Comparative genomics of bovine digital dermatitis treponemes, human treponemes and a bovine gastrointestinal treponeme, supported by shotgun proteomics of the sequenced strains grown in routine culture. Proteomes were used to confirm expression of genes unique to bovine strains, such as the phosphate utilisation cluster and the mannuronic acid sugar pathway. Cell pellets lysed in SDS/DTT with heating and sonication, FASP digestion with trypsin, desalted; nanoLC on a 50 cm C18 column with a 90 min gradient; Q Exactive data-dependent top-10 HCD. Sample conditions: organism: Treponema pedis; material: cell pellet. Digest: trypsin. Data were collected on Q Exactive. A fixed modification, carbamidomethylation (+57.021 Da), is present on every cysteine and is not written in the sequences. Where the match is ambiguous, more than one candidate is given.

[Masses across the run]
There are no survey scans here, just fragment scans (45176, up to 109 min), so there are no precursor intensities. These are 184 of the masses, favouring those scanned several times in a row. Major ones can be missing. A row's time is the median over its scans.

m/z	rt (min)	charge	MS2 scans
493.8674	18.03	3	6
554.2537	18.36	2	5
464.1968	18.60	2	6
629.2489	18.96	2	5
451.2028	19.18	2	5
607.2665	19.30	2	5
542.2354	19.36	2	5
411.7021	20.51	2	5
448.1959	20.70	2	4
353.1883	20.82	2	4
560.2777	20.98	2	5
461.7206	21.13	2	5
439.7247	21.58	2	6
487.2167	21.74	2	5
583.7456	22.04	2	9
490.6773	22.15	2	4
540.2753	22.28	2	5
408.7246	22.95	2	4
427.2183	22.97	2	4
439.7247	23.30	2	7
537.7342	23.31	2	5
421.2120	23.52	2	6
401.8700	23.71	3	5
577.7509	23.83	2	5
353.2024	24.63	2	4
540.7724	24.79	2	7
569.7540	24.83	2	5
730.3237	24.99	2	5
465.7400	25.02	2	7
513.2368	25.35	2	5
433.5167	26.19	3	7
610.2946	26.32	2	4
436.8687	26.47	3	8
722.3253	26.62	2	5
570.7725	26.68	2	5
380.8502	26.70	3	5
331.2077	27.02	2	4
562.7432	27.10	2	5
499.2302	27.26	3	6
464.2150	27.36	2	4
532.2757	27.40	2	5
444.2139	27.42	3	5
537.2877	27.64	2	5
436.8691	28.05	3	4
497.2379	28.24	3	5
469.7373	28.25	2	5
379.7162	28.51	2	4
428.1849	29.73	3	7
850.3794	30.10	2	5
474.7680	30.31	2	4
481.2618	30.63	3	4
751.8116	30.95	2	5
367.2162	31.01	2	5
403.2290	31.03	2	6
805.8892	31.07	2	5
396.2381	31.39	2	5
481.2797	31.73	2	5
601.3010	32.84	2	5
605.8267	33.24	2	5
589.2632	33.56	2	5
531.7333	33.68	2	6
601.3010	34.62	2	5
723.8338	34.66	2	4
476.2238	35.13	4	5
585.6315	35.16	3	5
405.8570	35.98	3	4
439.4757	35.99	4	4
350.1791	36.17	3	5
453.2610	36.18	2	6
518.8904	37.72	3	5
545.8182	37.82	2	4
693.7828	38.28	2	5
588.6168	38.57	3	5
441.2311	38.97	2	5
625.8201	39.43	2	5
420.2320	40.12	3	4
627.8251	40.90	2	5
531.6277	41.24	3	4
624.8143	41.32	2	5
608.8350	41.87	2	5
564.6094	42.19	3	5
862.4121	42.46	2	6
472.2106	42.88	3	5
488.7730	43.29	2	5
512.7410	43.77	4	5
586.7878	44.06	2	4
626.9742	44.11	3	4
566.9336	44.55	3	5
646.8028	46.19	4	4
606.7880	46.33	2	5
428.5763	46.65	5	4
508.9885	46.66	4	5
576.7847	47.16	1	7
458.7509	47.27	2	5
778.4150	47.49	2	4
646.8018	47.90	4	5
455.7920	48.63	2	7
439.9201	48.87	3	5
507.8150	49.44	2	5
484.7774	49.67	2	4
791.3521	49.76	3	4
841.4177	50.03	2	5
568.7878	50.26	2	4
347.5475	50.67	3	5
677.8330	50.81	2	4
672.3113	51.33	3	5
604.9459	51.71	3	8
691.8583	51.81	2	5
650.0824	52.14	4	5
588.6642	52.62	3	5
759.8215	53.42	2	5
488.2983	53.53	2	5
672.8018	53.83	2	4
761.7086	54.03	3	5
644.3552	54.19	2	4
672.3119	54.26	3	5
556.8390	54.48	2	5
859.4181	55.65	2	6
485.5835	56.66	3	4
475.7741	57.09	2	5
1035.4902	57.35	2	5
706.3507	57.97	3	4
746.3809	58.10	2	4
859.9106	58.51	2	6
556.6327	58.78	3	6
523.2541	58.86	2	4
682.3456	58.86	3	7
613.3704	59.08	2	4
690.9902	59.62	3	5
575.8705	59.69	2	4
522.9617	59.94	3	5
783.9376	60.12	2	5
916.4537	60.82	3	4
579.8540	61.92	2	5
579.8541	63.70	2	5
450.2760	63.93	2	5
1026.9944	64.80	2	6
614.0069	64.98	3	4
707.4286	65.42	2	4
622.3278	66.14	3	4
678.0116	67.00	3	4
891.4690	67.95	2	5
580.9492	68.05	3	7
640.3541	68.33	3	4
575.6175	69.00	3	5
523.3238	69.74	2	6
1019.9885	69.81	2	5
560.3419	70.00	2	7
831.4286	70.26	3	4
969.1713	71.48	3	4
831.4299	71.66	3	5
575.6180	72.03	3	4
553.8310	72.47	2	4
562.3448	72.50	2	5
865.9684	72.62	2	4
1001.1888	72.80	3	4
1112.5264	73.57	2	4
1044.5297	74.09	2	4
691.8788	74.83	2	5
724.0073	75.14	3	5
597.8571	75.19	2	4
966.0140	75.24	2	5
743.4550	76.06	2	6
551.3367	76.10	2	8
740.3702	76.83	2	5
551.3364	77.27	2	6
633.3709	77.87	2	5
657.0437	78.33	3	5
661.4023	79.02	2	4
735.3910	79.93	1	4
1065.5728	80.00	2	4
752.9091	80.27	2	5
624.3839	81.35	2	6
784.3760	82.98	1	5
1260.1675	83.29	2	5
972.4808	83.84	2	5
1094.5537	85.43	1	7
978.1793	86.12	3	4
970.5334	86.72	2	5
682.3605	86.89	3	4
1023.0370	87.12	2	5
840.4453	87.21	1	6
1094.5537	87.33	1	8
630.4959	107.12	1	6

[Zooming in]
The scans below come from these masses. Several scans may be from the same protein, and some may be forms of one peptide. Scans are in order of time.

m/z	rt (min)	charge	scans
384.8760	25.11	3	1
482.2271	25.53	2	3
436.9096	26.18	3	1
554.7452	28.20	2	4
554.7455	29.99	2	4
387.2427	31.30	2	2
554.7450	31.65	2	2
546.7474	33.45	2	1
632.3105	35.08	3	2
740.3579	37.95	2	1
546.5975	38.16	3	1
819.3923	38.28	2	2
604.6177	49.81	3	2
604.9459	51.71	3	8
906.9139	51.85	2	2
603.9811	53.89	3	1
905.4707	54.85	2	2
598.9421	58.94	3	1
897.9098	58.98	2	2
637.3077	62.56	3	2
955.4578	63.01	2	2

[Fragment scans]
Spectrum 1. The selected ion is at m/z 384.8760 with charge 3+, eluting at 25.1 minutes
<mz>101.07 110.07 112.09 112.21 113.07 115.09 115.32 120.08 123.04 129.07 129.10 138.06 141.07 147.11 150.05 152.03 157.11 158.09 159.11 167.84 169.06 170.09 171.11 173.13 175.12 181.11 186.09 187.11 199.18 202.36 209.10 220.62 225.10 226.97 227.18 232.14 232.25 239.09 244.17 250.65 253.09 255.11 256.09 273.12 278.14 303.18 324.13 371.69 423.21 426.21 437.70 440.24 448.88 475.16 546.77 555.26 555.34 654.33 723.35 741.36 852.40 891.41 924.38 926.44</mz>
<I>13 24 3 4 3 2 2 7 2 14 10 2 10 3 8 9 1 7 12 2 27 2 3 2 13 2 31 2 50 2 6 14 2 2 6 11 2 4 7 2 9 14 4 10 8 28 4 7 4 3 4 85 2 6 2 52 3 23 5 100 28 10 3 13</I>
Possible sequences:
* IIGQSVDHAGR | 99%
From: Glycine dehydrogenase subunit 1 (gcvP1, S5ZVJ8, Treponema pedis)
Matched peaks: {"101.07": "immonium Q", "110.07": "immonium H", "112.09": "immonium R-NH3", "129.07": "internal-AG", "157.11": "y1-H2O+", "158.09": "y1-NH3+", "159.11": "internal-SV-CO", "171.11": "internal-IG", "175.12": "y1+", "181.11": "internal-HA-CO", "186.09": "internal-GQ", "187.11": "internal-SV", "199.18": "a2+", "209.10": "internal-HA", "220.62": "y4++", "225.10": "internal-DH-CO", "227.18": "b2+", "232.14": "y2+", "253.09": "internal-DH", "255.11": "internal-GQS-H2O", "273.12": "internal-GQS", "278.14": "y5++", "303.18": "y3+", "324.13": "internal-DHA", "423.21": "y4-NH3+", "426.21": "y8-H2O++", "440.24": "y4+", "555.26": "y5+", "654.33": "y6+", "723.35": "y7-H2O+", "741.36": "y7+", "852.40": "y8-NH3+", "926.44": "y9+"}

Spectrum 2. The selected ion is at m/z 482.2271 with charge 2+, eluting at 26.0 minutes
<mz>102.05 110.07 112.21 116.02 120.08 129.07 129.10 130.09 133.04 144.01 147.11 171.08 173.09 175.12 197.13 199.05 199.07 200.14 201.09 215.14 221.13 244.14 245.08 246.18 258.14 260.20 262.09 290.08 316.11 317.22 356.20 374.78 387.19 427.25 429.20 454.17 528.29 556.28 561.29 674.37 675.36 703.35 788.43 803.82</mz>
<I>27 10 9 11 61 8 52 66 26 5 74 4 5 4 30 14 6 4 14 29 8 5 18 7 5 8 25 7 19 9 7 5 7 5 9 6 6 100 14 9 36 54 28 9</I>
Possible sequences:
* CELDEAVK | 99%
From: Glycine dehydrogenase subunit 1 (gcvP1, S5ZVJ8, Treponema pedis)
Matched peaks: {"102.05": "immonium E", "129.10": "y1-H2O+", "130.09": "y1-NH3+", "133.04": "a1+", "147.11": "y1+", "246.18": "y2+", "262.09": "a2+", "290.08": "b2+", "316.11": "internal-DEA", "317.22": "y3+", "429.20": "internal-LDEA", "561.29": "y5+", "674.37": "y6+"}

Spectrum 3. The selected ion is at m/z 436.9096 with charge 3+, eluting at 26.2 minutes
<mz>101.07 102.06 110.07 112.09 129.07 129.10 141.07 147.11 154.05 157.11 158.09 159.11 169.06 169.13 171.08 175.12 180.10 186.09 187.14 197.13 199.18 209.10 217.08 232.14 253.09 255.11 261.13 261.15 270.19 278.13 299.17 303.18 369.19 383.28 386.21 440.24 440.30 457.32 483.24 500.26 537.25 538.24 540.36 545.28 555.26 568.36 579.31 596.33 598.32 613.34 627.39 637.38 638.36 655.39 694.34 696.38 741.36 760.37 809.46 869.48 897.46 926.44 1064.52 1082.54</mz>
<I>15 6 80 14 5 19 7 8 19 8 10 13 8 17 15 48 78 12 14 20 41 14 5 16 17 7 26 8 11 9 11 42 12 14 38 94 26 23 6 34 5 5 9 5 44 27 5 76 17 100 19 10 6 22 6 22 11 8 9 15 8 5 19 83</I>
Against scan 1, this peptide measures about 156.10 Da heavier. Recurring here: that scan's y1+, y2+, y3+, y4+, y5+, y5++, y7+ and y9+. Shifted by that mass: scan 1's b2+ to 383.28 (b3+ here).
Possible sequences:
* RIIGQSVDHAGR | 99%
From: Glycine dehydrogenase subunit 1 (gcvP1, S5ZVJ8, Treponema pedis)
Matched peaks: {"101.07": "immonium Q", "110.07": "immonium H", "112.09": "immonium R-NH3", "157.11": "y1-H2O+", "158.09": "y1-NH3+", "175.12": "y1+", "232.14": "y2+", "270.19": "b2+", "278.13": "y5++", "299.17": "internal-IGQ", "303.18": "y3+", "383.28": "b3+", "440.24": "y4+", "440.30": "b4+", "537.25": "y5-H2O+", "538.24": "y5-NH3+", "540.36": "a5+", "555.26": "y5+", "568.36": "b5+", "627.39": "a6+", "637.38": "b6-H2O+", "638.36": "b6-NH3+", "655.39": "b6+", "741.36": "y7+", "869.48": "b8+", "926.44": "y9+"}

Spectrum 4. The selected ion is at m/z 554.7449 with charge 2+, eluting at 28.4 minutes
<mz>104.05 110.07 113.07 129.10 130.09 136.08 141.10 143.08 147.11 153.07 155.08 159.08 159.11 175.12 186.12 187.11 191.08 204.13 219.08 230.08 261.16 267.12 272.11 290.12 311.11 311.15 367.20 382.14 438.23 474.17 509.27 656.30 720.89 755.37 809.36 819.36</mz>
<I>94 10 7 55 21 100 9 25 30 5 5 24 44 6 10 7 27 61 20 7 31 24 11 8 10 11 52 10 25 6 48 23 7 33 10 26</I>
Possible sequences:
* ASMYM(ox)AAYGK | 99%
From: Glycine dehydrogenase subunit 1 (gcvP1, S5ZVJ8, Treponema pedis)
Matched peaks: {"104.05": "immonium M", "129.10": "y1-H2O+", "130.09": "y1-NH3+", "136.08": "immonium Y", "143.08": "internal-AA", "147.11": "y1+", "159.08": "b2+", "186.12": "y2-H2O+", "187.11": "y2-NH3+", "191.08": "internal-SM-CO", "204.13": "y2+", "219.08": "internal-SM", "272.11": "b3-H2O+", "290.12": "b3+", "311.11": "internal-YM(ox)", "367.20": "y3+", "382.14": "internal-SMY", "438.23": "y4+", "509.27": "y5+", "656.30": "y6+", "755.37": "y7-CH4SO+", "819.36": "y7+"}

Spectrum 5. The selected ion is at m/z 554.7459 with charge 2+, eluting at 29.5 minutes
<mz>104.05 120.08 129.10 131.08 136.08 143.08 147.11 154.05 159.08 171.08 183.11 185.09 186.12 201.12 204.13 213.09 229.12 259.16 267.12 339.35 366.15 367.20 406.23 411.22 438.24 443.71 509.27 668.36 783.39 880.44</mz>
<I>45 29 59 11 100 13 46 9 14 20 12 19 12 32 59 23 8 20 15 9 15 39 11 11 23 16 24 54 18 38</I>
The same precursor as scan 4. Shared peaks include scan 4's b2+, y1+, y2+, y3+, y4+ and y5+.
Possible sequences:
* ASMYM(ox)AAYGK | 70%
* ASM(ox)YMAAYGK | 30%
From: Glycine dehydrogenase subunit 1 (gcvP1, S5ZVJ8, Treponema pedis)
Matched peaks (first sequence): {"104.05": "immonium M", "129.10": "y1-H2O+", "131.08": "a2+", "136.08": "immonium Y", "143.08": "internal-AA", "147.11": "y1+", "159.08": "b2+", "186.12": "y2-H2O+", "204.13": "y2+", "367.20": "y3+", "438.24": "y4+", "509.27": "y5+"}
Probably mixed in: IDPDTGVTYK/2 at m/z 554.78, with b2+ 229.12, y3+ 411.22, y6+ 668.36, y7+ 783.39, y8+ 880.44

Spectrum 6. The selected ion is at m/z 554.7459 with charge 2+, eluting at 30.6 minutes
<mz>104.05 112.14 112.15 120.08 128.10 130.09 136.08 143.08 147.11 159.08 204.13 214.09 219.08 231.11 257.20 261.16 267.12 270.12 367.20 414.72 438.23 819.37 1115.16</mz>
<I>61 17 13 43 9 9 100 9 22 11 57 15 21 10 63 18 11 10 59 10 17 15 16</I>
The same precursor as scan 4, but 2 min later. Shared peaks include scan 4's b2+, y1+, y2+, y3+, y4+ and y7+.
Possible sequences:
* ASMYM(ox)AAYGK | 98%
From: Glycine dehydrogenase subunit 1 (gcvP1, S5ZVJ8, Treponema pedis)
Matched peaks: {"104.05": "immonium M", "130.09": "y1-NH3+", "136.08": "immonium Y", "143.08": "internal-AA", "147.11": "y1+", "159.08": "b2+", "204.13": "y2+", "219.08": "internal-SM", "367.20": "y3+", "438.23": "y4+", "819.37": "y7+"}

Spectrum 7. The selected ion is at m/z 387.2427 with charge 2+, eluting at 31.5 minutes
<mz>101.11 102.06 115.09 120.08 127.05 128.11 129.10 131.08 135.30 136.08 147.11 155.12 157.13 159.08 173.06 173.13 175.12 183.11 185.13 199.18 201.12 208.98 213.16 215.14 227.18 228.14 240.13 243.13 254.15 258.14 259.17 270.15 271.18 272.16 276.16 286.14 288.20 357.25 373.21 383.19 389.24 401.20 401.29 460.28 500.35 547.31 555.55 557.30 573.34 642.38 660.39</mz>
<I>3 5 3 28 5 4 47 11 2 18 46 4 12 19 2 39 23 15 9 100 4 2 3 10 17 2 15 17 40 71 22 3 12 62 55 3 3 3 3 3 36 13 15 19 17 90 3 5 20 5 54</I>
Possible sequences:
* ILSALEK | 90%
From: Glycine dehydrogenase subunit 1 (gcvP1, S5ZVJ8, Treponema pedis)
Matched peaks: {"101.11": "immonium K", "102.06": "immonium E", "129.10": "y1-H2O+", "131.08": "internal-SA-CO", "147.11": "y1+", "157.13": "internal-AL-CO", "159.08": "internal-SA", "173.13": "internal-LS-CO", "183.11": "internal-LS-H2O", "185.13": "internal-AL", "199.18": "a2+", "201.12": "internal-LS", "215.14": "internal-LE-CO", "227.18": "b2+", "243.13": "internal-LE", "254.15": "internal-LSA-H2O", "258.14": "y2-H2O+", "272.16": "internal-LSA", "276.16": "y2+", "389.24": "y3+", "401.20": "internal-SALE", "460.28": "y4+", "547.31": "y5+", "642.38": "y6-H2O+", "660.39": "y6+"}

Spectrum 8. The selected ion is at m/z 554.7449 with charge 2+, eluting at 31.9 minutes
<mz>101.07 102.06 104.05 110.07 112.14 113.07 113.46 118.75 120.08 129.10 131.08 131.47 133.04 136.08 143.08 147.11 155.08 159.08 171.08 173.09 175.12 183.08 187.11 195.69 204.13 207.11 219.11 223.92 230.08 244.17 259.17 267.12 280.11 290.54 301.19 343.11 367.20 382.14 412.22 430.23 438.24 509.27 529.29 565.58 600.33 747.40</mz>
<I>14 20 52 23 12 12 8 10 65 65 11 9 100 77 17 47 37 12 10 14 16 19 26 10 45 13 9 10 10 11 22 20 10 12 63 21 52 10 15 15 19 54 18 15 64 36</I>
The same precursor as scan 4, but 3 min later. The peaks in common include that scan's b2+, y1+, y2+, y3+, y4+ and y5+.
Possible sequences:
* ASMYM(ox)AAYGK | 65%
* ASM(ox)YMAAYGK | 35%
From: Glycine dehydrogenase subunit 1 (gcvP1, S5ZVJ8, Treponema pedis)
Matched peaks (first sequence): {"104.05": "immonium M", "129.10": "y1-H2O+", "131.08": "a2+", "136.08": "immonium Y", "147.11": "y1+", "159.08": "b2+", "187.11": "y2-NH3+", "204.13": "y2+", "367.20": "y3+", "382.14": "internal-SMY", "438.24": "y4+", "509.27": "y5+"}
Probably mixed in: EACFAVEGPK/2 at m/z 554.26, with y2+ 244.17, y3+ 301.19, y4+ 430.23, y6+ 600.33, y7+ 747.40

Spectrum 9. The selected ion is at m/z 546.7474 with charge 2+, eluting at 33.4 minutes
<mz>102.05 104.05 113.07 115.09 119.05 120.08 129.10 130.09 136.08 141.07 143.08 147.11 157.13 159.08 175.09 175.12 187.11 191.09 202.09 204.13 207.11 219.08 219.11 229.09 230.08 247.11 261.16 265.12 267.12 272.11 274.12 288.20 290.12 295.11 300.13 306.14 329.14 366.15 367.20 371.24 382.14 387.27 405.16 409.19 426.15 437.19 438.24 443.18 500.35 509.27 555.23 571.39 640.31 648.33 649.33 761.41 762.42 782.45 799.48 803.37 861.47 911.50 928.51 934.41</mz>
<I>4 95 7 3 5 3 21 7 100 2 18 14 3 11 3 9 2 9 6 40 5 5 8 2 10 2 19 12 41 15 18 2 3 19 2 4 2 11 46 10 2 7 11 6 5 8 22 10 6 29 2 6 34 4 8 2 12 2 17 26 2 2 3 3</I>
Against scan 4, this peptide measures about 16.00 Da lighter. The peaks in common include that scan's b2+, b3+, y1+, y2+, y3+, y4+ and y5+. Moved by the same mass: scan 4's y6+ to 640.31, y7+ to 803.37.
Possible sequences:
* ASMYMAAYGK | 99%
From: Glycine dehydrogenase subunit 1 (gcvP1, S5ZVJ8, Treponema pedis)
Matched peaks: {"104.05": "immonium M", "115.09": "internal-AA-CO", "129.10": "y1-H2O+", "130.09": "y1-NH3+", "136.08": "immonium Y", "141.07": "b2-H2O+", "143.08": "internal-AA", "147.11": "y1+", "159.08": "b2+", "187.11": "y2-NH3+", "191.09": "internal-SM-CO", "204.13": "y2+", "219.08": "internal-SM", "267.12": "internal-MY-CO", "272.11": "b3-H2O+", "274.12": "internal-MAA", "290.12": "b3+", "295.11": "internal-MY", "306.14": "internal-AAY", "366.15": "internal-YMA", "367.20": "y3+", "382.14": "internal-SMY", "426.15": "internal-MYM", "437.19": "internal-YMAA", "438.24": "y4+", "509.27": "y5+", "640.31": "y6+", "803.37": "y7+", "934.41": "y8+"}
Probably mixed in: YENNAIVLR/2 at m/z 546.30, with y1+ 175.12, y2+ 288.20, y3+ 387.27, y4+ 500.35, y5+ 571.39, y7+ 799.48

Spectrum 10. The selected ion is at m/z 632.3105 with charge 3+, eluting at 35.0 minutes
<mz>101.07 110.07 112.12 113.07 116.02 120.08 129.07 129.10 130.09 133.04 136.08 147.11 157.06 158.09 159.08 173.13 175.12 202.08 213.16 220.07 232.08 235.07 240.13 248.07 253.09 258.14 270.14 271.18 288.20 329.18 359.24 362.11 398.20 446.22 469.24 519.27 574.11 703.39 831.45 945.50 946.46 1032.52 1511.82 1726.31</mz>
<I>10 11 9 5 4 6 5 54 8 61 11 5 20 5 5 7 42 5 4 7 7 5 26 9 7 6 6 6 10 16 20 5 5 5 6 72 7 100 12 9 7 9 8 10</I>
Possible sequences:
* EKASSSICSNQALCALR | 99%
From: Glycine dehydrogenase subunit 1 (gcvP1, S5ZVJ8, Treponema pedis)
Matched peaks: {"101.07": "immonium Q", "133.04": "immonium C(cam)", "158.09": "y1-NH3+", "159.08": "internal-AS", "175.12": "y1+", "202.08": "internal-SN", "220.07": "internal-CS-CO", "232.08": "internal-CA", "240.13": "b2-H2O+", "248.07": "internal-CS", "258.14": "b2+", "271.18": "y2-NH3+", "288.20": "y2+", "329.18": "b3+", "359.24": "y3+", "398.20": "b4-H2O+", "519.27": "y4+", "703.39": "y6+", "831.45": "y7+", "945.50": "y8+", "1032.52": "y9+"}

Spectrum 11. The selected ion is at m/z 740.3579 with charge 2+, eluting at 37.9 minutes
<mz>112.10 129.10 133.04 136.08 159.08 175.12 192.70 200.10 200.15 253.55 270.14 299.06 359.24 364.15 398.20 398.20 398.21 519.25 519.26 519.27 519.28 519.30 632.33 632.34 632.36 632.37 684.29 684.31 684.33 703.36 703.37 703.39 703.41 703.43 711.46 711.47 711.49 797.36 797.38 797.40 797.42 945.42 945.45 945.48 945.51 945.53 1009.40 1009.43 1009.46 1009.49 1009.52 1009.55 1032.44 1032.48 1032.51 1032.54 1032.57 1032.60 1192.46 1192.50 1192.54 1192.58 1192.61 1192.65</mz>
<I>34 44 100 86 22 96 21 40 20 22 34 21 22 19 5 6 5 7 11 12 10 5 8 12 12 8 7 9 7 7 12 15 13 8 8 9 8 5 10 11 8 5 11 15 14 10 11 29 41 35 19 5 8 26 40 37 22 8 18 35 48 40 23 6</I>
Against scan 10, this peptide measures about 415.21 Da lighter. Shared peaks include that scan's y1+, y3+, y4+, y6+, y8+ and y9+.
Possible sequences:
* SSICSNQALCALR | 99%
From: Glycine dehydrogenase subunit 1 (gcvP1, S5ZVJ8, Treponema pedis)
Matched peaks: {"133.04": "immonium C(cam)", "175.12": "y1+", "270.14": "b3-H2O+", "359.24": "y3+", "519.27": "y4+", "632.36": "y5+", "703.39": "y6+", "945.51": "y8+", "1032.54": "y9+", "1192.50": "b11+", "1192.58": "y10+"}

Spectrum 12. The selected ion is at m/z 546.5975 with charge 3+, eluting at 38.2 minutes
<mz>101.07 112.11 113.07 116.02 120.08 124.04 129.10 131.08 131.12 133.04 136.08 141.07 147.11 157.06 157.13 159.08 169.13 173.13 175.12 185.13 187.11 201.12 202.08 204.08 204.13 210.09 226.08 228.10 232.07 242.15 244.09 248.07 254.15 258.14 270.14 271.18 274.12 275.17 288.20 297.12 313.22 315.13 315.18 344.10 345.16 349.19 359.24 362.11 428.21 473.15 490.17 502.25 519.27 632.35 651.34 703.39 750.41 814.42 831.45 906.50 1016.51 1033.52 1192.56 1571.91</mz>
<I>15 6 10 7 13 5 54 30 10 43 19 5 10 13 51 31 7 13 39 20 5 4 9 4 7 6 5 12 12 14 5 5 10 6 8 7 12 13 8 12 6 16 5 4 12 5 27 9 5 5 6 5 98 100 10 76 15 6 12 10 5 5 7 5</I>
Relative to scan 11, this peptide measures about 158.07 Da heavier. Recurring here: scan 11's y1+, y3+, y4+, y5+, y6+ and y10+.
Possible sequences:
* ASSSICSNQALCALR | 99%
From: Glycine dehydrogenase subunit 1 (gcvP1, S5ZVJ8, Treponema pedis)
Matched peaks: {"101.07": "immonium Q", "131.08": "a2+", "133.04": "immonium C(cam)", "141.07": "b2-H2O+", "159.08": "b2+", "173.13": "internal-SI-CO", "175.12": "y1+", "201.12": "internal-SI", "202.08": "internal-SN", "204.08": "internal-CA-CO", "228.10": "b3-H2O+", "232.07": "internal-CA", "248.07": "internal-CS", "271.18": "y2-NH3+", "274.12": "internal-IC", "288.20": "y2+", "315.13": "b4-H2O+", "344.10": "internal-CSN-H2O", "345.16": "internal-ALC", "359.24": "y3+", "362.11": "internal-CSN", "428.21": "b5-H2O+", "490.17": "internal-CSNQ", "502.25": "y4-NH3+", "519.27": "y4+", "632.35": "y5+", "703.39": "y6+", "814.42": "y7-NH3+", "831.45": "y7+", "1192.56": "y10+"}
Probably mixed in: AIGVVGGYVAGK/2 at m/z 545.82, with y1+ 147.11, b2+ 185.13, y2+ 204.13, b3+ 242.15, y3+ 275.17, y7+ 651.34, y10+ 906.50

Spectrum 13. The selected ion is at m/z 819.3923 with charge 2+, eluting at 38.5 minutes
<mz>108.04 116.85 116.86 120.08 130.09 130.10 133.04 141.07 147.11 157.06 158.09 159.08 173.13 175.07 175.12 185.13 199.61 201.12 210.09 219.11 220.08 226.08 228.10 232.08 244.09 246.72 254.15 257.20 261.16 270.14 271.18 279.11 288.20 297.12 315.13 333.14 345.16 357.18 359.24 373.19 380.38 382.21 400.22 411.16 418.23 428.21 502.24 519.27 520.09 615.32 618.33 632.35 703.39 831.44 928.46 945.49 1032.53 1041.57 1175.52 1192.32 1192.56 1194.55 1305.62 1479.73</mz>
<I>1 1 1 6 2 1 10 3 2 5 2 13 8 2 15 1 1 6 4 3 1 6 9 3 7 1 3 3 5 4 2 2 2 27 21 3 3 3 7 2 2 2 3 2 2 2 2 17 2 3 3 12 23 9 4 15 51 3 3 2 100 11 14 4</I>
The same neutral mass as scan 12, in a different charge state and at about the same time. Recurring here: scan 12's y1+, y2+, y3+, y4+, y5+, y6+, y7+ and y10+.
Possible sequences:
* ASSSICSNQALCALR | 99%
From: Glycine dehydrogenase subunit 1 (gcvP1, S5ZVJ8, Treponema pedis)
Matched peaks: {"133.04": "immonium C(cam)", "141.07": "b2-H2O+", "157.06": "internal-SS-H2O", "158.09": "y1-NH3+", "159.08": "b2+", "173.13": "internal-SI-CO", "175.07": "internal-SS", "175.12": "y1+", "185.13": "internal-AL", "201.12": "internal-SI", "228.10": "b3-H2O+", "232.08": "internal-CA", "271.18": "y2-NH3+", "288.20": "y2+", "315.13": "b4-H2O+", "333.14": "b4+", "345.16": "internal-ALC", "359.24": "y3+", "428.21": "b5-H2O+", "502.24": "y4-NH3+", "519.27": "y4+", "615.32": "y5-NH3+", "632.35": "y5+", "703.39": "y6+", "831.44": "y7+", "928.46": "y8-NH3+", "945.49": "y8+", "1032.53": "y9+", "1175.52": "y10-NH3+", "1192.56": "y10+", "1305.62": "y11+", "1479.73": "y13+"}

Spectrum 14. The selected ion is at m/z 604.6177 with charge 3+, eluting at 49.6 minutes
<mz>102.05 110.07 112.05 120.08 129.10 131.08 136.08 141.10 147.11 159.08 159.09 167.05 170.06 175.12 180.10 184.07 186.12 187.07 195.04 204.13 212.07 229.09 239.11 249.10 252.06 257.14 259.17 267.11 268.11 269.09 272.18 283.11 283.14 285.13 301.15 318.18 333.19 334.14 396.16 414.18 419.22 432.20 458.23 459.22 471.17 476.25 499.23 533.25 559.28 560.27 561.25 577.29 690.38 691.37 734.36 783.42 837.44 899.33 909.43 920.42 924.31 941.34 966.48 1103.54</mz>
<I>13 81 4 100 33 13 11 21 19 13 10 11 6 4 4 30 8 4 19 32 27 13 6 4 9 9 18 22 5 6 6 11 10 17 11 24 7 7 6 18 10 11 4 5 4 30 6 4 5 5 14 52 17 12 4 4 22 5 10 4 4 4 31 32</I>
Possible sequences:
* NNGEFFHEFITGTNGK | 99%
From: Glycine dehydrogenase subunit 1 (gcvP1, S5ZVJ8, Treponema pedis)
Matched peaks: {"102.05": "immonium E", "110.07": "immonium H", "120.08": "immonium F", "129.10": "y1-H2O+", "131.08": "internal-TG-CO", "147.11": "y1+", "159.08": "internal-TG", "186.12": "y2-H2O+", "187.07": "internal-GE", "204.13": "y2+", "212.07": "b2-NH3+", "229.09": "b2+", "239.11": "internal-HE-CO", "249.10": "internal-HE-H2O", "257.14": "internal-FH-CO", "267.11": "internal-HE", "268.11": "b3-H2O+", "269.09": "b3-NH3+", "285.13": "internal-FH", "301.15": "y3-NH3+", "318.18": "y3+", "334.14": "internal-GEF", "396.16": "internal-FHE-H2O", "414.18": "internal-FHE", "419.22": "y4+", "432.20": "internal-FFH", "458.23": "y5-H2O+", "459.22": "y5-NH3+", "476.25": "y5+", "559.28": "y6-H2O+", "560.27": "y6-NH3+", "561.25": "internal-EFFH", "577.29": "y6+", "690.38": "y7+", "837.44": "y8+", "966.48": "y9+", "1103.54": "y10+"}

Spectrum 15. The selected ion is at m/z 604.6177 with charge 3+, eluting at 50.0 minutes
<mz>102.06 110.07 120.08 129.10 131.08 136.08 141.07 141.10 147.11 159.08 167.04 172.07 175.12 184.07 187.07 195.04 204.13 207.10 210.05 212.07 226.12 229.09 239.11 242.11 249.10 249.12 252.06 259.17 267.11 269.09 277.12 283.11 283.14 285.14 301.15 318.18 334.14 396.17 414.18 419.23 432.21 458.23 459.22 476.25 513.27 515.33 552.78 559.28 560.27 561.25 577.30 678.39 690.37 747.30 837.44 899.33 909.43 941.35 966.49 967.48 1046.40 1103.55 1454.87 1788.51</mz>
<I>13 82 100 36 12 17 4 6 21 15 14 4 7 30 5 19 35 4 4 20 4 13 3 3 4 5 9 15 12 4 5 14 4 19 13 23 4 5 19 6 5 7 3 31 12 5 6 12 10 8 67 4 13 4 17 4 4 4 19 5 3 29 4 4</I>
The same precursor as scan 14 and at about the same time. Shared peaks include scan 14's y3+, y4+, y5+, y6+, y7+, y8+, y9+ and y10+.
Possible sequences:
* NNGEFFHEFITGTNGK | 99%
From: Glycine dehydrogenase subunit 1 (gcvP1, S5ZVJ8, Treponema pedis)
Matched peaks: {"102.06": "immonium E", "110.07": "immonium H", "120.08": "immonium F", "129.10": "y1-H2O+", "131.08": "internal-TG-CO", "141.07": "internal-TG-H2O", "147.11": "y1+", "159.08": "internal-TG", "172.07": "internal-NG", "187.07": "internal-GE", "204.13": "y2+", "212.07": "b2-NH3+", "229.09": "b2+", "239.11": "internal-HE-CO", "249.10": "internal-HE-H2O", "249.12": "internal-EF-CO", "267.11": "internal-HE", "269.09": "b3-NH3+", "277.12": "internal-EF", "285.14": "internal-FH", "301.15": "y3-NH3+", "318.18": "y3+", "334.14": "internal-GEF", "396.17": "internal-FHE-H2O", "414.18": "internal-FHE", "419.23": "y4+", "458.23": "y5-H2O+", "459.22": "y5-NH3+", "476.25": "y5+", "559.28": "y6-H2O+", "560.27": "y6-NH3+", "577.30": "y6+", "690.37": "y7+", "837.44": "y8+", "966.49": "y9+", "1103.55": "y10+"}

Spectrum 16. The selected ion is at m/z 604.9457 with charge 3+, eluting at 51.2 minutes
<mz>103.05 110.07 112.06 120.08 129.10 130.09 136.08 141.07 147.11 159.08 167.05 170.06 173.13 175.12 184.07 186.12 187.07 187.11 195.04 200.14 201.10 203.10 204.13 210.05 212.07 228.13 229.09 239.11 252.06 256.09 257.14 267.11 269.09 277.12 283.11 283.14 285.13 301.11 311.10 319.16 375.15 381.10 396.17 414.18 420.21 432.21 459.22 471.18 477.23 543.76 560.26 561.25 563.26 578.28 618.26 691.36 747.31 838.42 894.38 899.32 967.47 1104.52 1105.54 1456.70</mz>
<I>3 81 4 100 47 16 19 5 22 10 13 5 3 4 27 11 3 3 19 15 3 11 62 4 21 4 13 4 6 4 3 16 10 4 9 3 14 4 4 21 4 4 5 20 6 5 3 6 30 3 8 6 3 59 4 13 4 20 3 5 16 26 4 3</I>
Against scan 14, this peptide measures about 0.98 Da heavier. The peaks in common include that scan's b2+, y1+ and y2+. Moved by the same mass: scan 14's y3+ to 319.16, y4+ to 420.21, y5+ to 477.23, y6+ to 578.28, y7+ to 691.36.
Possible sequences:
* NNGEFFHEFITGTN(deam)GK | 99%
From: Glycine dehydrogenase subunit 1 (gcvP1, S5ZVJ8, Treponema pedis)
Matched peaks: {"110.07": "immonium H", "120.08": "immonium F", "129.10": "y1-H2O+", "130.09": "y1-NH3+", "141.07": "internal-TG-H2O", "147.11": "y1+", "159.08": "internal-TG", "186.12": "y2-H2O+", "187.07": "internal-GE", "187.11": "y2-NH3+", "201.10": "a2+", "204.13": "y2+", "212.07": "b2-NH3+", "229.09": "b2+", "239.11": "internal-HE-CO", "257.14": "internal-FH-CO", "267.11": "internal-HE", "269.09": "b3-NH3+", "277.12": "internal-EF", "285.13": "internal-FH", "301.11": "internal-NGE", "319.16": "y3+", "375.15": "internal-TGTN(deam)", "396.17": "internal-FHE-H2O", "414.18": "internal-FHE", "420.21": "y4+", "459.22": "y5-H2O+", "477.23": "y5+", "543.76": "y10-H2O++", "560.26": "y6-H2O+", "561.25": "y6-NH3+", "578.28": "y6+", "691.36": "y7+", "838.42": "y8+", "967.47": "y9+", "1104.52": "y10+"}

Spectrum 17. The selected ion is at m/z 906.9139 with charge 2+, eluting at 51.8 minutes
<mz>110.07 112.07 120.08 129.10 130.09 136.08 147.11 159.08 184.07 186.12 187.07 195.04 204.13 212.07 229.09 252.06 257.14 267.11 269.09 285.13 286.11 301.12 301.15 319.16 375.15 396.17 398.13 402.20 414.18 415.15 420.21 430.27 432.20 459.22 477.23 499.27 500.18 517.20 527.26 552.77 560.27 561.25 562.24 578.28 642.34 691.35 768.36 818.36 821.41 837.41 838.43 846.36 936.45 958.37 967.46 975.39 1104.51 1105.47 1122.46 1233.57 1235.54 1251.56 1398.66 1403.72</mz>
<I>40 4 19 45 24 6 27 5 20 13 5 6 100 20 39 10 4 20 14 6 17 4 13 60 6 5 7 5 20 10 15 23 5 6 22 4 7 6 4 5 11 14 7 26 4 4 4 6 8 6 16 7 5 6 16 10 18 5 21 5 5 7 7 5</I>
Same neutral mass as scan 16, in a different charge state. Shared peaks include scan 16's y3+, y4+, y5+, y6+, y7+, y8+, y9+ and y10+.
Possible sequences:
* NNGEFFHEFITGTN(deam)GK | 99%
From: Glycine dehydrogenase subunit 1 (gcvP1, S5ZVJ8, Treponema pedis)
Matched peaks: {"110.07": "immonium H", "120.08": "immonium F", "129.10": "y1-H2O+", "130.09": "y1-NH3+", "147.11": "y1+", "159.08": "internal-TG", "186.12": "y2-H2O+", "187.07": "internal-GE", "204.13": "y2+", "212.07": "b2-NH3+", "229.09": "b2+", "257.14": "internal-FH-CO", "267.11": "internal-HE", "269.09": "b3-NH3+", "285.13": "internal-FH", "286.11": "b3+", "301.12": "internal-NGE", "301.15": "y3-H2O+", "319.16": "y3+", "375.15": "internal-TGTN(deam)", "396.17": "internal-FHE-H2O", "398.13": "b4-NH3+", "402.20": "y4-H2O+", "414.18": "internal-FHE", "415.15": "b4+", "420.21": "y4+", "432.20": "internal-FFH", "459.22": "y5-H2O+", "477.23": "y5+", "527.26": "internal-HEFI", "552.77": "y10++", "560.27": "y6-H2O+", "561.25": "y6-NH3+", "578.28": "y6+", "691.35": "y7+", "818.36": "a7+", "821.41": "y8-NH3+", "838.43": "y8+", "846.36": "b7+", "958.37": "b8-NH3+", "967.46": "y9+", "975.39": "b8+", "1104.51": "y10+", "1122.46": "b9+", "1233.57": "y11-H2O+", "1235.54": "b10+", "1398.66": "y12+"}

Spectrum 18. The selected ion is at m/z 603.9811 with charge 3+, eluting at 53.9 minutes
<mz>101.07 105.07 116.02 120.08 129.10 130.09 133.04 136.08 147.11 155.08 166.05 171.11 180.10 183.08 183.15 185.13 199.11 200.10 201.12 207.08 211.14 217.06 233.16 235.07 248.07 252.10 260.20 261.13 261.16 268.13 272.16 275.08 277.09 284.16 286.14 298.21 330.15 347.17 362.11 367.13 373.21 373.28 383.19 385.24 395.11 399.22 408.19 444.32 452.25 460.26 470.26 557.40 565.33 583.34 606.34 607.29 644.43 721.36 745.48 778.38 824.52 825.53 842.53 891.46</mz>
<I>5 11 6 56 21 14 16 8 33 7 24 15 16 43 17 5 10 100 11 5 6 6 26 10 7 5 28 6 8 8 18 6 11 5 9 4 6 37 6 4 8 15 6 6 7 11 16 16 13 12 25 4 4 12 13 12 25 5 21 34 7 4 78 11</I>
Possible sequences:
* AQFIM(ox)SCNPTSLAILK | 99%
From: Glycine dehydrogenase subunit 1 (gcvP1, S5ZVJ8, Treponema pedis)
Matched peaks: {"101.07": "immonium Q", "120.08": "immonium F", "129.10": "y1-H2O+", "130.09": "y1-NH3+", "133.04": "immonium C(cam)", "147.11": "y1+", "171.11": "internal-PT-CO", "183.08": "b2-NH3+", "185.13": "internal-LA", "199.11": "internal-PT", "200.10": "b2+", "201.12": "internal-SL", "207.08": "internal-M(ox)S-CO", "217.06": "internal-M(ox)S-H2O", "233.16": "internal-FI-CO", "235.07": "internal-M(ox)S", "248.07": "internal-SC", "260.20": "y2+", "261.13": "internal-IM(ox)", "261.16": "internal-FI", "268.13": "internal-PTS-H2O", "272.16": "internal-SLA", "275.08": "internal-CN", "286.14": "internal-PTS", "298.21": "internal-LAI", "330.15": "b3-NH3+", "347.17": "b3+", "362.11": "internal-SCN", "373.21": "internal-TSLA", "373.28": "y3+", "385.24": "internal-SLAI", "395.11": "internal-M(ox)SC", "399.22": "internal-PTSL", "408.19": "internal-FIM(ox)", "444.32": "y4+", "460.26": "b4+", "470.26": "internal-PTSLA", "557.40": "y5+", "583.34": "internal-PTSLAI", "607.29": "b5+", "644.43": "y6+", "745.48": "y7+", "824.52": "y8-H2O+", "842.53": "y8+"}

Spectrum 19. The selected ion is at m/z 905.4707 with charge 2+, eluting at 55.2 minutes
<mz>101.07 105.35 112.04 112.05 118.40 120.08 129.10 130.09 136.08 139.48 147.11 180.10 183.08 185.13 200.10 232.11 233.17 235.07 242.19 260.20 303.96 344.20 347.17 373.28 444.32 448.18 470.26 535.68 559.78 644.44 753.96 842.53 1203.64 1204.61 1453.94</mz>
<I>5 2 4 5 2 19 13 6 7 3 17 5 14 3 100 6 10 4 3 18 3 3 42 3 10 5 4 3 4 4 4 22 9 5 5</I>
Same neutral mass as scan 18, at another charge. Recurring here: that scan's b2+, b3+, y1+, y2+, y3+, y4+ and y8+.
Possible sequences:
* AQFIM(ox)SCNPTSLAILK | 99%
From: Glycine dehydrogenase subunit 1 (gcvP1, S5ZVJ8, Treponema pedis)
Matched peaks: {"101.07": "immonium Q", "120.08": "immonium F", "129.10": "y1-H2O+", "130.09": "y1-NH3+", "147.11": "y1+", "183.08": "b2-NH3+", "185.13": "internal-LA", "200.10": "b2+", "235.07": "internal-M(ox)S", "242.19": "y2-H2O+", "260.20": "y2+", "347.17": "b3+", "373.28": "y3+", "444.32": "y4+", "470.26": "internal-PTSLA", "842.53": "y8+", "1203.64": "y11+"}

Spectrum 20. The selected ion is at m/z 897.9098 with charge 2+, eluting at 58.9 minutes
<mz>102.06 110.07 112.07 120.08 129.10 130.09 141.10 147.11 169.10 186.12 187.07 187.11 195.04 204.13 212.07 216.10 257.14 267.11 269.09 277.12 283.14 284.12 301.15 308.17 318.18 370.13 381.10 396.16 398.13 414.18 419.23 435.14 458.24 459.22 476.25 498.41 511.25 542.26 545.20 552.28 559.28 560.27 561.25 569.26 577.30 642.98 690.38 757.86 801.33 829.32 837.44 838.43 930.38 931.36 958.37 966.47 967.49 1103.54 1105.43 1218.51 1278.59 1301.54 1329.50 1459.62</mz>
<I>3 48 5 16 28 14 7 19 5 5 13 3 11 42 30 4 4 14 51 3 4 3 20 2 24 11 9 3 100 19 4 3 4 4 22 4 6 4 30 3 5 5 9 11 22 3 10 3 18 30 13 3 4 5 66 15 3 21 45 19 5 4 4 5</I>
Possible sequences:
* N(-nh3)NGEFFHEFITGTNGK | 35%
* NN(-nh3)GEFFHEFITGTNGK | 35%
From: Glycine dehydrogenase subunit 1 (gcvP1, S5ZVJ8, Treponema pedis), if the peptide is right
Matched peaks (first sequence): {"102.06": "immonium E", "110.07": "immonium H", "120.08": "immonium F", "129.10": "y1-H2O+", "130.09": "y1-NH3+", "147.11": "y1+", "186.12": "y2-H2O+", "187.07": "internal-GE", "187.11": "y2-NH3+", "195.04": "b2-NH3+", "204.13": "y2+", "212.07": "b2+", "216.10": "internal-TN", "267.11": "internal-HE", "269.09": "b3+", "277.12": "internal-EF", "301.15": "y3-NH3+", "318.18": "y3+", "370.13": "a4+", "381.10": "b4-NH3+", "396.16": "internal-FHE-H2O", "398.13": "b4+", "414.18": "internal-FHE", "419.23": "y4+", "458.24": "y5-H2O+", "459.22": "y5-NH3+", "476.25": "y5+", "545.20": "b5+", "552.28": "y10++", "559.28": "y6-H2O+", "560.27": "y6-NH3+", "561.25": "internal-EFFH", "577.30": "y6+", "690.38": "y7+", "801.33": "a7+", "829.32": "b7+", "837.44": "y8+", "930.38": "a8+", "958.37": "b8+", "966.47": "y9+", "1103.54": "y10+", "1105.43": "b9+", "1218.51": "b10+", "1301.54": "b11-H2O+", "1459.62": "b13-H2O+"}

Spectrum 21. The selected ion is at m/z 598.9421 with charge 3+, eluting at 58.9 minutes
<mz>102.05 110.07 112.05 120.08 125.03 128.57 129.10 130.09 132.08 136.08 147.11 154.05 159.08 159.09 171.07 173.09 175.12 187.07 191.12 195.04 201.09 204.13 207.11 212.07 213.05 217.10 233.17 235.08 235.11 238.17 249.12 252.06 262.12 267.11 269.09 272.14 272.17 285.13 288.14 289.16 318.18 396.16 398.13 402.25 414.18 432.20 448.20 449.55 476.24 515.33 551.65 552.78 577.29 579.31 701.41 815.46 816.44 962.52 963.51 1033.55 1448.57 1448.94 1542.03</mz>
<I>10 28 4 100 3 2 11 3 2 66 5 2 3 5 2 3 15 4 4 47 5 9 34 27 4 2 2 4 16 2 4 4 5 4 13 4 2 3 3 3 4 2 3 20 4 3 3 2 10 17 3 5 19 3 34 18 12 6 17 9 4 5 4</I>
Possible sequences:
* N(-nh3)NGEFFHEFITGTNGK | 35%
* NN(-nh3)GEFFHEFITGTNGK | 35%
From: Glycine dehydrogenase subunit 1 (gcvP1, S5ZVJ8, Treponema pedis), if the peptide is right
Matched peaks (first sequence): {"102.05": "immonium E", "110.07": "immonium H", "120.08": "immonium F", "129.10": "y1-H2O+", "130.09": "y1-NH3+", "147.11": "y1+", "159.08": "internal-TG", "187.07": "internal-GE", "195.04": "b2-NH3+", "204.13": "y2+", "212.07": "b2+", "252.06": "b3-NH3+", "267.11": "internal-HE", "269.09": "b3+", "285.13": "internal-FH", "318.18": "y3+", "396.16": "internal-FHE-H2O", "398.13": "b4+", "414.18": "internal-FHE", "432.20": "internal-FFH", "476.24": "y5+", "577.29": "y6+"}

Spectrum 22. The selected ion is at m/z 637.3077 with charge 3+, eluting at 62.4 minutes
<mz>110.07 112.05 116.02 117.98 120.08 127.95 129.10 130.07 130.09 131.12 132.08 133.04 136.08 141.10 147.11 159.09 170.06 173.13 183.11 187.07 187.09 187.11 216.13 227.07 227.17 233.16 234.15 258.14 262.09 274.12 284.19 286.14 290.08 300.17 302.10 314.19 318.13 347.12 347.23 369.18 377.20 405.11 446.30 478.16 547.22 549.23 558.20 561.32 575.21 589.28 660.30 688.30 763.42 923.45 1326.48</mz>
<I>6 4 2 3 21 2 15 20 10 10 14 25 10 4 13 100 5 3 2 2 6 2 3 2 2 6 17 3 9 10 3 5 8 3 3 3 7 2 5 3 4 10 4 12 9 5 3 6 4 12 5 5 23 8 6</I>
Possible sequences:
* LCEDGILWCTTDVLSK | 99%
From: Glycine dehydrogenase subunit 1 (gcvP1, S5ZVJ8, Treponema pedis)
Matched peaks: {"129.10": "y1-H2O+", "130.09": "y1-NH3+", "133.04": "immonium C(cam)", "147.11": "y1+", "159.09": "immonium W", "216.13": "y2-H2O+", "227.17": "internal-IL", "234.15": "y2+", "262.09": "internal-CT", "274.12": "b2+", "284.19": "internal-GIL", "286.14": "internal-DGI", "290.08": "internal-CE", "300.17": "internal-LW", "302.10": "internal-EDG", "318.13": "internal-TTD", "347.23": "y3+", "405.11": "internal-CED", "446.30": "y4+", "478.16": "internal-CTTD", "547.22": "a5+", "561.32": "y5+", "575.21": "b5+", "660.30": "a6+", "688.30": "b6+", "763.42": "y7+", "923.45": "y8+"}

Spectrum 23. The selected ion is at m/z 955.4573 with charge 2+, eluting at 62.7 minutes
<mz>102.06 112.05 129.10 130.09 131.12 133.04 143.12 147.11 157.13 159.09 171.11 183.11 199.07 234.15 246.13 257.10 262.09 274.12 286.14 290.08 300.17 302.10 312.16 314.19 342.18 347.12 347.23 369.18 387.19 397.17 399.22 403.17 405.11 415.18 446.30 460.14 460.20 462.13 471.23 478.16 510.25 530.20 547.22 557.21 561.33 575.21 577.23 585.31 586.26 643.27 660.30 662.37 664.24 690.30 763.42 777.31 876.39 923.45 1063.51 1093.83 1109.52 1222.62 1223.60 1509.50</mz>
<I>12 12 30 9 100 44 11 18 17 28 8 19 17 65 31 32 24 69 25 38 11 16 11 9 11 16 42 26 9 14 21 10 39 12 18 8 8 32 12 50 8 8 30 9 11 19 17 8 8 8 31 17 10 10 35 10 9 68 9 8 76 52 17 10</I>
The same neutral mass as scan 22, at another charge and at about the same time. The peaks in common include scan 22's b5+, y1+, y2+, y3+, y4+, y5+, y7+ and y8+.
Possible sequences:
* LCEDGILWCTTDVLSK | 99%
From: Glycine dehydrogenase subunit 1 (gcvP1, S5ZVJ8, Treponema pedis)
Matched peaks: {"102.06": "immonium E", "129.10": "y1-H2O+", "130.09": "y1-NH3+", "133.04": "immonium C(cam)", "147.11": "y1+", "159.09": "immonium W", "234.15": "y2+", "246.13": "a2+", "274.12": "b2+", "286.14": "internal-DGI", "302.10": "internal-EDG", "347.23": "y3+", "399.22": "internal-DGIL", "403.17": "b3+", "405.11": "internal-CED", "415.18": "internal-EDGI", "446.30": "y4+", "460.20": "internal-LWC", "462.13": "internal-CEDG", "478.16": "internal-CTTD", "547.22": "a5+", "557.21": "b5-H2O+", "561.33": "y5+", "575.21": "b5+", "662.37": "y6+", "763.42": "y7+", "923.45": "y8+", "1109.52": "y9+", "1222.62": "y10+"}

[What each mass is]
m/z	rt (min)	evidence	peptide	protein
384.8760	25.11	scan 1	IIGQSVDHAGR	gcvP1
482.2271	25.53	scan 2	CELDEAVK	gcvP1
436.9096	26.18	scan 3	RIIGQSVDHAGR	gcvP1
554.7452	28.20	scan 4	ASMYM(ox)AAYGK	gcvP1
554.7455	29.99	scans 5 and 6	ASMYM(ox)AAYGK	gcvP1
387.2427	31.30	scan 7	ILSALEK	gcvP1
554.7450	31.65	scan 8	ASMYM(ox)AAYGK (site uncertain)	gcvP1
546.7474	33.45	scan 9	ASMYMAAYGK	gcvP1
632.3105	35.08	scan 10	EKASSSICSNQALCALR	gcvP1
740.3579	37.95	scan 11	SSICSNQALCALR	gcvP1
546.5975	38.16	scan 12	ASSSICSNQALCALR	gcvP1
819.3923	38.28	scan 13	ASSSICSNQALCALR	gcvP1
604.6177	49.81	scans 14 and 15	NNGEFFHEFITGTNGK	gcvP1
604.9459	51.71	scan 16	NNGEFFHEFITGTN(deam)GK	gcvP1
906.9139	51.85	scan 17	NNGEFFHEFITGTN(deam)GK	gcvP1
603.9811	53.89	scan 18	AQFIM(ox)SCNPTSLAILK	gcvP1
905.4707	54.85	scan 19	AQFIM(ox)SCNPTSLAILK	gcvP1
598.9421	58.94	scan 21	N(-nh3)NGEFFHEFITGTNGK (only a guess)	gcvP1, if the peptide is right
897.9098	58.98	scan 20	N(-nh3)NGEFFHEFITGTNGK (only a guess)	gcvP1, if the peptide is right
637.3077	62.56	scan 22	LCEDGILWCTTDVLSK	gcvP1
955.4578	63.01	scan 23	LCEDGILWCTTDVLSK	gcvP1

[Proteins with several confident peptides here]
- Scans 1, 2, 3, 4, 5, 6, 7, 8, 9, 10, 11, 12, 13, 14, 15, 16, 17, 18, 19, 22 and 23: 11 peptides of Glycine dehydrogenase subunit 1 (gcvP1, S5ZVJ8, Treponema pedis). These scans cover residues 225-240, 284-295, 312-338, 368-383, 387-393 and 402-425 of its 431 residues. Scans 20 and 21 may belong here too.